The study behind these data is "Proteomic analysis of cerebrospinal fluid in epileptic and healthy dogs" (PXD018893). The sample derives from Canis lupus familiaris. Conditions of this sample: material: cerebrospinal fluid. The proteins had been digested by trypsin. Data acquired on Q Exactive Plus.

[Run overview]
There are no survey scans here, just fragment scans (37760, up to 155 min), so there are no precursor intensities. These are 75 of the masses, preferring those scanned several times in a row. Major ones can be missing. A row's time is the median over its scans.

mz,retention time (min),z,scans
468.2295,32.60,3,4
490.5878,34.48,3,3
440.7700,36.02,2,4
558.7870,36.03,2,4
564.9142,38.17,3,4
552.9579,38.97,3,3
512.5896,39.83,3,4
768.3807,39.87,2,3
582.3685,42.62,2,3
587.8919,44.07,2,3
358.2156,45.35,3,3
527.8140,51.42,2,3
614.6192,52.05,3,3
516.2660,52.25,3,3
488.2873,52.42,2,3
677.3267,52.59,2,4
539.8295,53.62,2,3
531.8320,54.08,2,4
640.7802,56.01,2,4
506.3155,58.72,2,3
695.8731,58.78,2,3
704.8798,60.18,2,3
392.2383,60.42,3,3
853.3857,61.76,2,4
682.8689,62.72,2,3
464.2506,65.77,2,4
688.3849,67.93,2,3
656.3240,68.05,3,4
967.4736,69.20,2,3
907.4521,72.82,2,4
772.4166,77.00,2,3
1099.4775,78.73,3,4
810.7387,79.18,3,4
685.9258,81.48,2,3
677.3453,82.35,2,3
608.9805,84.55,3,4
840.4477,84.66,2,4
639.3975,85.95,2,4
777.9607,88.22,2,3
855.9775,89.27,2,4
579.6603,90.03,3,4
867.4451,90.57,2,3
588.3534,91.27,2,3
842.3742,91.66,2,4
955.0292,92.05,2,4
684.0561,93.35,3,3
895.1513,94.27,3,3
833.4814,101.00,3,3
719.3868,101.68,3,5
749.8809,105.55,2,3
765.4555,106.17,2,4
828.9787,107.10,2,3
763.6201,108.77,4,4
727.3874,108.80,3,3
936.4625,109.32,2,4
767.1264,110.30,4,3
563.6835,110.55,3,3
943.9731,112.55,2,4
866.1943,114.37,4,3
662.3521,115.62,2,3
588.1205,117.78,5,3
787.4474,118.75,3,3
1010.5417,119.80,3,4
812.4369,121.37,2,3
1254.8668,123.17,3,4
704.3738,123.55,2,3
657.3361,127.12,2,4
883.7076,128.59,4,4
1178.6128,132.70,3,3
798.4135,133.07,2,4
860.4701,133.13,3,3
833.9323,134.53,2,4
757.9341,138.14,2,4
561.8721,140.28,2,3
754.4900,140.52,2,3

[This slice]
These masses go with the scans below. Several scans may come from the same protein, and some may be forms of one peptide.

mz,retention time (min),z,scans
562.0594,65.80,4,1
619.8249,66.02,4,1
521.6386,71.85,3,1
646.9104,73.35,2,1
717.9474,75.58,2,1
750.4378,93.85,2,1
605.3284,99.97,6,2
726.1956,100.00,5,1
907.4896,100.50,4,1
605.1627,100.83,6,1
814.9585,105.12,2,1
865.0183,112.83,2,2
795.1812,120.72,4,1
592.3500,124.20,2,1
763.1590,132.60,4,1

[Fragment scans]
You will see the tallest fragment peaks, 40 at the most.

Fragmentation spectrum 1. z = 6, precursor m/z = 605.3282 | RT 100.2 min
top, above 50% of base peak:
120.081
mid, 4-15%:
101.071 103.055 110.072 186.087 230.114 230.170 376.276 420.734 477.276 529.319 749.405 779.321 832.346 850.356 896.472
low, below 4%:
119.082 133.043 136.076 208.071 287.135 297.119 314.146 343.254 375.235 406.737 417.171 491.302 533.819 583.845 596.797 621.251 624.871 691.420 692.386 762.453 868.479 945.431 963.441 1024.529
Fragment assignments: 376.276 [y(1) +K[TMT6plex]]; 491.302 [y(2) +D]; 691.420 [y(4) +SL]; 762.453 [y(5) +A]; 583.845 [y(9) 2+]; 343.254 [b(1) +[TMT6plex]-L]; 420.734 [b(5) 2+]; 477.276 [b(6) 2+ +L]; 533.819 [b(7) 2+ +L]; 624.871 [b(9)-H2O 2+]; 110.072 [imm(H)]; 120.081 [imm(F)]; 133.043 [imm(C(cam))]; 230.170 [tag ion]
First choice: [TMT6plex]-LLSHC[Carbamidomethyl]LLVTLAC[Carbamidomethyl]HHPTEFTPAVHASLDK[TMT6plex] with an M+1 precursor
Est. probability: 90%
Protein: Hemoglobin subunit alpha (HBA, P60529) (or a close relative)

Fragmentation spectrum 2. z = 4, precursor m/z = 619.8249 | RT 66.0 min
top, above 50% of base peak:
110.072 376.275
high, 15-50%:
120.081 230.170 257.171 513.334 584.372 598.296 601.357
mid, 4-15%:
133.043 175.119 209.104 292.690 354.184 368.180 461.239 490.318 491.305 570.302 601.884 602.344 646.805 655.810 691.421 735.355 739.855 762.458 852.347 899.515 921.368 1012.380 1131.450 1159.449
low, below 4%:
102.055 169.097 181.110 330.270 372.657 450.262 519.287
Fragment assignments: 376.275 [y(1) +K[TMT6plex]]; 491.305 [y(2) +D]; 691.421 [y(4) +SL]; 762.458 [y(5) +A]; 899.515 [y(6) +H]; 450.262 [y(6) 2+]; 461.239 [b(2) +[TMT6plex]-AC[Carbamidomethyl]]; 598.296 [b(3) +H]; 735.355 [b(4) +H]; 368.180 [b(4) 2+]; 655.810 [b(9) 2+]; 739.855 [b(11) 2+ +PA]; 646.805 [b(9)-H2O 2+]; 570.302 [a(3)]; 169.097 [internal-PA]; 181.110 [internal-HA-CO]; 209.104 [internal-HA]; 102.055 [imm(E)]; 110.072 [imm(H)]; 120.081 [imm(F)]; 133.043 [imm(C(cam))]; 230.170 [tag ion]
First choice: [TMT6plex]-AC[Carbamidomethyl]HHPTEFTPAVHASLDK[TMT6plex]
Est. probability: 99%
Protein: Hemoglobin subunit alpha (HBA, P60529) (or a close relative)

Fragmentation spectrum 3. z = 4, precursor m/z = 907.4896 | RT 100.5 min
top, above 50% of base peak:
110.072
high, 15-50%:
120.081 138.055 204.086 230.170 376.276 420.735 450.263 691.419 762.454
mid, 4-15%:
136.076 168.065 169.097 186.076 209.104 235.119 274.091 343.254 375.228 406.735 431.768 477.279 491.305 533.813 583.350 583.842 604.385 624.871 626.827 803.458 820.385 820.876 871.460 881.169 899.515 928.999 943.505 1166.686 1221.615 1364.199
Fragment assignments: 376.276 [y(1) +K[TMT6plex]]; 491.305 [y(2) +D]; 604.385 [y(3) +L]; 691.419 [y(4) +S]; 762.454 [y(5) +A]; 899.515 [y(6) +H]; 450.263 [y(6) 2+]; 1166.686 [y(9) +PAV]; 583.842 [y(9) 2+]; 871.460 [y(14) 2+]; 343.254 [b(1) +[TMT6plex]-L]; 420.735 [b(5) 2+]; 477.279 [b(6) 2+ +L]; 533.813 [b(7) 2+ +L]; 583.350 [b(8) 2+ +V]; 1364.199 [b(22) 2+]; 624.871 [b(9)-H2O 2+]; 1221.615 [b(19)-H2O 2+]; 169.097 [internal-PA]; 209.104 [internal-HA]; 235.119 [internal-HP]; 110.072 [imm(H)]; 120.081 [imm(F)]; 230.170 [tag ion]
First choice: [TMT6plex]-LLSHC[Carbamidomethyl]LLVTLAC[Carbamidomethyl]HHPTEFTPAVHASLDK[TMT6plex] with an M+1 precursor
Est. probability: 90%
Protein: Hemoglobin subunit alpha (HBA, P60529) (or a close relative)

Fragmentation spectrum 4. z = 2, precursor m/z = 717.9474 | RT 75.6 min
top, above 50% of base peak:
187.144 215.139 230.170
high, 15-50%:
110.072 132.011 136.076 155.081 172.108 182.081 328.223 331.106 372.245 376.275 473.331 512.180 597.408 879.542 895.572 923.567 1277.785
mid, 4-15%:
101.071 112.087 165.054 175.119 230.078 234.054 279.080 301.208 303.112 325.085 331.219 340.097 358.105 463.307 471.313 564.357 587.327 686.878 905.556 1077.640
Fragment assignments: 376.275 [y(1) +K[TMT6plex]]; 463.307 [y(2) +S]; 564.357 [y(3) +T]; 301.208 [b(1) +[TMT6plex]-A]; 372.245 [b(2) +A]; 471.313 [b(3) +V]; 230.170 [tag ion]
First choice: [TMT6plex]-AAVSTVLTSK[TMT6plex]
Est. probability: 80%
Protein: Hemoglobin subunit alpha (HBA, P60529) (or a close relative), if the peptide is right

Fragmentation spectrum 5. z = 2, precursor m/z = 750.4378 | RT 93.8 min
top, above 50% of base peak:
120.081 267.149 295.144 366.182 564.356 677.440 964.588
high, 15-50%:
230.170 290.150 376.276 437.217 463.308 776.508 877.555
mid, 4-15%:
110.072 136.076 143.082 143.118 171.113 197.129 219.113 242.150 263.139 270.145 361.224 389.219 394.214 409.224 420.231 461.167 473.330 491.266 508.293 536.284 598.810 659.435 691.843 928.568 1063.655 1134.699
Fragment assignments: 376.276 [y(1) +K[TMT6plex]]; 463.308 [y(2) +S]; 564.356 [y(3) +T]; 677.440 [y(4) +L]; 776.508 [y(5) +V]; 877.555 [y(6) +T]; 964.588 [y(7) +S]; 1063.655 [y(8) +V]; 1134.699 [y(9) +A]; 295.144 [b(2) +FF]; 366.182 [b(3) +A]; 437.217 [b(4) +A]; 536.284 [b(5) +V]; 659.435 [y(4)-H2O]; 267.149 [a(2)]; 409.224 [a(4)]; 508.293 [a(5)]; 143.082 [internal-AA]; 143.118 [internal-AV-CO]; 171.113 [internal-AV]; 219.113 [internal-FA]; 242.150 [internal-AAV]; 290.150 [internal-FAA]; 389.219 [internal-FAAV]; 120.081 [imm(F)]; 230.170 [tag ion]
First choice: FFAAVSTVLTSK[TMT6plex]
Est. probability: 99%
Protein: Hemoglobin subunit alpha (HBA, P60529) (or a close relative)

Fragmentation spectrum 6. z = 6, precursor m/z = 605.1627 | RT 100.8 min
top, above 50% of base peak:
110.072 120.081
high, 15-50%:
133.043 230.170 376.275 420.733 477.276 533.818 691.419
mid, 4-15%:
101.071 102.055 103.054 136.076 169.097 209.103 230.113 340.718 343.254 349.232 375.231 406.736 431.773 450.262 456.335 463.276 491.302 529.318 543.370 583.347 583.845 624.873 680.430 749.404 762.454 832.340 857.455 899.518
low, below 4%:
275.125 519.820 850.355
Against scan 2, the neutral mass is about 1149.66 Da heavier. Shared peaks include scan 2's y(1), y(2), y(4), y(5), y(6) and y(6) 2+.
Fragment assignments: 376.275 [y(1) +K[TMT6plex]]; 491.302 [y(2) +D]; 691.419 [y(4) +SL]; 762.454 [y(5) +A]; 899.518 [y(6) +H]; 450.262 [y(6) 2+]; 583.845 [y(9) 2+ +PAV]; 343.254 [b(1) +[TMT6plex]-L]; 456.335 [b(2) +L]; 543.370 [b(3) +S]; 680.430 [b(4) +H]; 340.718 [b(4) 2+]; 420.733 [b(5) 2+ +C[Carbamidomethyl]]; 477.276 [b(6) 2+ +L]; 533.818 [b(7) 2+ +L]; 583.347 [b(8) 2+ +V]; 624.873 [b(9)-H2O 2+]; 169.097 [internal-PA]; 209.103 [internal-HA]; 275.125 [internal-HH]; 102.055 [imm(E)]; 110.072 [imm(H)]; 120.081 [imm(F)]; 133.043 [imm(C(cam))]; 230.170 [tag ion]
First choice: [TMT6plex]-LLSHC[Carbamidomethyl]LLVTLAC[Carbamidomethyl]HHPTEFTPAVHASLDK[TMT6plex]
Est. probability: 99%
Protein: Hemoglobin subunit alpha (HBA, P60529) (or a close relative)

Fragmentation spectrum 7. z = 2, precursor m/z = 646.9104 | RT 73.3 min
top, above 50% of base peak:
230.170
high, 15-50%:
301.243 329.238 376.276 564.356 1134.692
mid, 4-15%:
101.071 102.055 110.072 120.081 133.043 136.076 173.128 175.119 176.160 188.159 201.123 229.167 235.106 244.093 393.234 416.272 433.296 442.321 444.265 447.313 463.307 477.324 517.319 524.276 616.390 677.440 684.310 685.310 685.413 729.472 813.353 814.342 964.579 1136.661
Relative to scan 5, the neutral mass is about 207.05 Da lighter. Shared peaks include that scan's y(1), y(2), y(3), y(4) and y(7). Shifted by that mass: scan 5's b(5) to 329.238 (b(1) here).
Fragment assignments: 376.276 [y(1) +K[TMT6plex]]; 463.307 [y(2) +S]; 564.356 [y(3) +T]; 677.440 [y(4) +L]; 964.579 [y(7) +STV]; 329.238 [b(1) +[TMT6plex]-V]; 416.272 [b(2) +S]; 517.319 [b(3) +T]; 616.390 [b(4) +V]; 729.472 [b(5) +L]; 301.243 [a(1)]; 230.170 [tag ion]
First choice: [TMT6plex]-VSTVLTSK[TMT6plex]
Est. probability: 99%
Protein: Hemoglobin subunit alpha (HBA, P60529) (or a close relative)

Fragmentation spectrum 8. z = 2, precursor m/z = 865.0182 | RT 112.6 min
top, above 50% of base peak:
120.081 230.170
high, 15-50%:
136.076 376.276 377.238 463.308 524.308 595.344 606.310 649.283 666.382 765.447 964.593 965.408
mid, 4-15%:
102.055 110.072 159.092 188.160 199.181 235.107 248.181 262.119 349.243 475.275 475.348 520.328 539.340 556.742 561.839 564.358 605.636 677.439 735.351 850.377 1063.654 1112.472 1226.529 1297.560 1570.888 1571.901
Compared with scan 5, the neutral mass is about 229.16 Da heavier. Shared peaks include that scan's y(1), y(2), y(3), y(4), y(7) and y(8). Shifted by that mass: scan 5's b(2) to 524.308, b(3) to 595.344, b(4) to 666.382, b(5) to 765.447.
Fragment assignments: 376.276 [y(1) +K[TMT6plex]]; 463.308 [y(2) +S]; 564.358 [y(3) +T]; 677.439 [y(4) +L]; 964.593 [y(7) +STV]; 1063.654 [y(8) +V]; 377.238 [b(1) +[TMT6plex]-F]; 524.308 [b(2) +F]; 595.344 [b(3) +A]; 666.382 [b(4) +A]; 765.447 [b(5) +V]; 349.243 [a(1)]; 120.081 [imm(F)]; 230.170 [tag ion]
First choice: [TMT6plex]-FFAAVSTVLTSK[TMT6plex]
Est. probability: 99%
Protein: Hemoglobin subunit alpha (HBA, P60529) (or a close relative)

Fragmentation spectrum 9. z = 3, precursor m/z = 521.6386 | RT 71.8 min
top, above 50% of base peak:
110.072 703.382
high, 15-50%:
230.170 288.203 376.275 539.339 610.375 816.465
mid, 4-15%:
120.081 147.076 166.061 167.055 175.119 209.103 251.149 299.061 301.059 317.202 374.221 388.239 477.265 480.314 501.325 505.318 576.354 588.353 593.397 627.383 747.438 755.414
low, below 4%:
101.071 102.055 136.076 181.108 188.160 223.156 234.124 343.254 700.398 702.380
Fragment assignments: 376.275 [y(1) +K[TMT6plex]]; 539.339 [y(2) +Y]; 610.375 [y(3) +A]; 747.438 [y(4) +H]; 374.221 [y(4) 2+]; 317.202 [b(1) +[TMT6plex]-S]; 388.239 [b(2) +A]; 501.325 [b(3) +L]; 588.353 [b(4) +S]; 703.382 [b(5) +D]; 816.465 [b(6) +L]; 477.265 [b(7) 2+ +H]; 181.108 [internal-HA-CO]; 209.103 [internal-HA]; 223.156 [internal-LH-CO]; 251.149 [internal-LH]; 110.072 [imm(H)]; 136.076 [imm(Y)]; 230.170 [tag ion]
First choice: [TMT6plex]-SALSDLHAYK[TMT6plex]
Est. probability: 99%
Protein: Hemoglobin subunit alpha (HBA, P60529) (or a close relative)

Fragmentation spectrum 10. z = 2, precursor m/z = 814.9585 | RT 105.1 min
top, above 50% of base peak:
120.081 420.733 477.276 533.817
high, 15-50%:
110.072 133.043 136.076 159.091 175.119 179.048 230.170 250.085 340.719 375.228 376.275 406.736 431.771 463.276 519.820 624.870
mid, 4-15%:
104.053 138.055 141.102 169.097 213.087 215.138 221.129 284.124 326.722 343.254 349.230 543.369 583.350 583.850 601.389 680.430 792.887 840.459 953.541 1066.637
Compared with scan 6, the neutral mass is about 1997.03 Da lighter. Shared peaks include scan 6's b(1), b(3), b(4), b(6) 2+, b(7) 2+ and b(8) 2+.
Fragment assignments: 179.048 [y(1) +C[Carbamidomethyl]]; 250.085 [y(2) +A]; 343.254 [b(1) +[TMT6plex]-L]; 543.369 [b(3) +LS]; 680.430 [b(4) +H]; 840.459 [b(5) +C[Carbamidomethyl]]; 953.541 [b(6) +L]; 477.276 [b(6) 2+]; 1066.637 [b(7) +L]; 533.817 [b(7) 2+]; 583.350 [b(8) 2+ +V]; 624.870 [b(9)-H2O 2+]; 110.072 [imm(H)]; 133.043 [imm(C(cam))]; 230.170 [tag ion]; 583.850 [b(8) 2+ M+1]
First choice: [TMT6plex]-LLSHC[Carbamidomethyl]LLVTLAC[Carbamidomethyl]
Est. probability: 99%
Protein: Hemoglobin subunit alpha (HBA, P60529) (or a close relative)

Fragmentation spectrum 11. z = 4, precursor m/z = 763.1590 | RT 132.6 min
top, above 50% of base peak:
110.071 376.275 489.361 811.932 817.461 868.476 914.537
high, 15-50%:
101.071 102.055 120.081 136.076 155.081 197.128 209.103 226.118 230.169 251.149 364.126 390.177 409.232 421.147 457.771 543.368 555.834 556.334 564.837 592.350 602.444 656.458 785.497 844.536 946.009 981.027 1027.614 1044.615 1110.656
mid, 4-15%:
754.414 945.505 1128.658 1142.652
Fragment assignments: 390.177 [y(3) +HAY]; 1142.652 [b(10)]; 754.414 [b(13) 2+ +HLD]; 811.932 [b(14) 2+ +D]; 868.476 [b(15) 2+ +L]; 945.505 [b(17) 2+ +PG]; 981.027 [b(18) 2+ +A]; 226.118 [internal-PGA]; 110.071 [imm(H)]; 136.076 [imm(Y)]; 230.169 [tag ion]; 946.009 [b(17) 2+ M+1]
First choice: [TMT6plex]-VADALTTAVAHLDDLPGALSALSDLHAY
Est. probability: 40%
Protein: Hemoglobin subunit alpha (HBA, P60529) (or a close relative), if the peptide is right

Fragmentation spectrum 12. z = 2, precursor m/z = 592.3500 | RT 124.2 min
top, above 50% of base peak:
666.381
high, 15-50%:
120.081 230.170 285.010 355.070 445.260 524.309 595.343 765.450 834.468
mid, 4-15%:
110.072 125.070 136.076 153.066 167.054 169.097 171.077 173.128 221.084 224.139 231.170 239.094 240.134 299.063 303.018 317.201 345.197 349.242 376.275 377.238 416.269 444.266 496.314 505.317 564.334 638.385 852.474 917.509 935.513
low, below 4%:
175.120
Relative to scan 8, the neutral mass is about 545.34 Da lighter. Recurring here: that scan's b(1), b(2), b(3), b(4) and b(5).
Fragment assignments: 231.170 [y(2) +VL]; 377.238 [b(1) +[TMT6plex]-F]; 524.309 [b(2) +F]; 595.343 [b(3) +A]; 666.381 [b(4) +A]; 765.450 [b(5) +V]; 852.474 [b(6) +S]; 834.468 [b(6)-H2O]; 935.513 [b(7)-H2O]; 349.242 [a(1)]; 496.314 [a(2)]; 638.385 [a(4)]; 120.081 [imm(F)]; 230.170 [tag ion]
First choice: [TMT6plex]-FFAAVSTVL
Est. probability: 99%
Protein: Hemoglobin subunit alpha (HBA, P60529) (or a close relative)

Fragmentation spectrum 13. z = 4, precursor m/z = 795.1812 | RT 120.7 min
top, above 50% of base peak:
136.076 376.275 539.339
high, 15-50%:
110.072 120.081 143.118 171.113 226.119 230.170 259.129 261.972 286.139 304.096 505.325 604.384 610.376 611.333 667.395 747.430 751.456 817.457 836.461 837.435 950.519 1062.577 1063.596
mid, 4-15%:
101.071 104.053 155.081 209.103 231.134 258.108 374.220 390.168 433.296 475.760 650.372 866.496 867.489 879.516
Relative to scan 9, this peptide measures about 1614.80 Da heavier. The peaks in common include scan 9's y(1), y(2), y(3), y(4) and y(4) 2+.
Fragment assignments: 376.275 [y(1) +K[TMT6plex]]; 539.339 [y(2) +Y]; 610.376 [y(3) +A]; 747.430 [y(4) +H]; 374.220 [y(4) 2+]; 1062.577 [y(7) +SDL]; 836.461 [y(14) 2+]; 950.519 [y(16) 2+ +DL]; 171.113 [b(2) +VA]; 286.139 [b(3) +D]; 143.118 [a(2)]; 155.081 [internal-PG]; 209.103 [internal-AH]; 226.119 [internal-PGA]; 258.108 [internal-ADA]; 110.072 [imm(H)]; 136.076 [imm(Y)]; 230.170 [tag ion]
First choice: VADALTTAVAHLDDLPGALSALSDLHAYK[TMT6plex]
Est. probability: 90%
Protein: Hemoglobin subunit alpha (HBA, P60529) (or a close relative)

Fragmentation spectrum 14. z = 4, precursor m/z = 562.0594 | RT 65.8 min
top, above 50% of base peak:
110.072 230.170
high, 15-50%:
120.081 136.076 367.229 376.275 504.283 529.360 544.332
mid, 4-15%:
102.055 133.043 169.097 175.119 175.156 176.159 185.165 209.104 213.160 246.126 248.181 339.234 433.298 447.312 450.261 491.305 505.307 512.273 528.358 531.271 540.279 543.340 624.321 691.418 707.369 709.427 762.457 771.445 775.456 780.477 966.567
Against scan 2, this peptide measures about 231.06 Da lighter. The peaks in common include that scan's y(1), y(2), y(4), y(5) and y(6) 2+. Moved by the same mass, divided by the ion's charge: that scan's b(3) to 367.229 (b(1) here), b(4) to 504.283 (b(2) here), b(9) 2+ to 540.279 (b(7) 2+ here), b(11) 2+ to 624.321 (b(9) 2+ here).
Fragment assignments: 376.275 [y(1) +K[TMT6plex]]; 491.305 [y(2) +D]; 691.418 [y(4) +SL]; 762.457 [y(5) +A]; 450.261 [y(6) 2+ +H]; 367.229 [b(1) +[TMT6plex]-H]; 504.283 [b(2) +H]; 540.279 [b(7) 2+]; 624.321 [b(9) 2+ +PA]; 531.271 [b(7)-H2O 2+]; 339.234 [a(1)]; 169.097 [internal-PA]; 209.104 [internal-HA]; 102.055 [imm(E)]; 110.072 [imm(H)]; 120.081 [imm(F)]; 230.170 [tag ion]
First choice: [TMT6plex]-HHPTEFTPAVHASLDK[TMT6plex]
Est. probability: 99%
Protein: Hemoglobin subunit alpha (HBA, P60529) (or a close relative)

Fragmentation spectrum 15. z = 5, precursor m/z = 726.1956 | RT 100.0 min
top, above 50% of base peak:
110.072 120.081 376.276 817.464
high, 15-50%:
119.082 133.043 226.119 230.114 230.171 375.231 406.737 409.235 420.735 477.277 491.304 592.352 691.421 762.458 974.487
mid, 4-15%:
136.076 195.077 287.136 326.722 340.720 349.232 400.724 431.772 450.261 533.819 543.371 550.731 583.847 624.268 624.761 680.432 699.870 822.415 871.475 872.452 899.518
Fragment assignments: 376.276 [y(1) +K[TMT6plex]]; 491.304 [y(2) +D]; 691.421 [y(4) +SL]; 762.458 [y(5) +A]; 899.518 [y(6) +H]; 450.261 [y(6) 2+]; 583.847 [y(9) 2+ +PAV]; 871.475 [y(14) 2+]; 543.371 [b(3) +[TMT6plex]-LLS]; 680.432 [b(4) +H]; 340.720 [b(4) 2+]; 420.735 [b(5) 2+ +C[Carbamidomethyl]]; 477.277 [b(6) 2+ +L]; 533.819 [b(7) 2+ +L]; 110.072 [imm(H)]; 120.081 [imm(F)]; 133.043 [imm(C(cam))]; 230.171 [tag ion]
First choice: [TMT6plex]-LLSHC[Carbamidomethyl]LLVTLAC[Carbamidomethyl]HHPTEFTPAVHASLDK[TMT6plex] with an M+1 precursor
Est. probability: 90%
Protein: Hemoglobin subunit alpha (HBA, P60529) (or a close relative)

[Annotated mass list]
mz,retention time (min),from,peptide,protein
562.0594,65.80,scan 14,[TMT6plex]-HHPTEFTPAVHASLDK[TMT6plex],HBA (or a close relative)
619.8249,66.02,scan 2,[TMT6plex]-AC[Carbamidomethyl]HHPTEFTPAVHASLDK[TMT6plex],HBA (or a close relative)
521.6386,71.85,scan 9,[TMT6plex]-SALSDLHAYK[TMT6plex],HBA (or a close relative)
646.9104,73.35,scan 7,[TMT6plex]-VSTVLTSK[TMT6plex],HBA (or a close relative)
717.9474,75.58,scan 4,[TMT6plex]-AAVSTVLTSK[TMT6plex] (uncertain),"HBA (or a close relative), if the peptide is right"
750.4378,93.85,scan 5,FFAAVSTVLTSK[TMT6plex],HBA (or a close relative)
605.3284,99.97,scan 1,[TMT6plex]-LLSHC[Carbamidomethyl]LLVTLAC[Carbamidomethyl]HHPTEFTPAVHASLDK[TMT6plex] with an M+1 precursor,HBA (or a close relative)
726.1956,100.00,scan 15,[TMT6plex]-LLSHC[Carbamidomethyl]LLVTLAC[Carbamidomethyl]HHPTEFTPAVHASLDK[TMT6plex] with an M+1 precursor,HBA (or a close relative)
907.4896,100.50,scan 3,[TMT6plex]-LLSHC[Carbamidomethyl]LLVTLAC[Carbamidomethyl]HHPTEFTPAVHASLDK[TMT6plex] with an M+1 precursor,HBA (or a close relative)
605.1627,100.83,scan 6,[TMT6plex]-LLSHC[Carbamidomethyl]LLVTLAC[Carbamidomethyl]HHPTEFTPAVHASLDK[TMT6plex],HBA (or a close relative)
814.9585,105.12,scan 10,[TMT6plex]-LLSHC[Carbamidomethyl]LLVTLAC[Carbamidomethyl],HBA (or a close relative)
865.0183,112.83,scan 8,[TMT6plex]-FFAAVSTVLTSK[TMT6plex],HBA (or a close relative)
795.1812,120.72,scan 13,VADALTTAVAHLDDLPGALSALSDLHAYK[TMT6plex],HBA (or a close relative)
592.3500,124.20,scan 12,[TMT6plex]-FFAAVSTVL,HBA (or a close relative)
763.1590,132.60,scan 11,[TMT6plex]-VADALTTAVAHLDDLPGALSALSDLHAY (only a guess),"HBA (or a close relative), if the peptide is right"

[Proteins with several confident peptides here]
- Scans 1, 2, 3, 5, 6, 7, 8, 9, 10, 12, 13, 14 and 15: 9 peptides of Hemoglobin subunit alpha (HBA, P60529). These scans cover residues 62-90 and 100-139 of its 141 residues. Scans 4 and 11 may belong here too.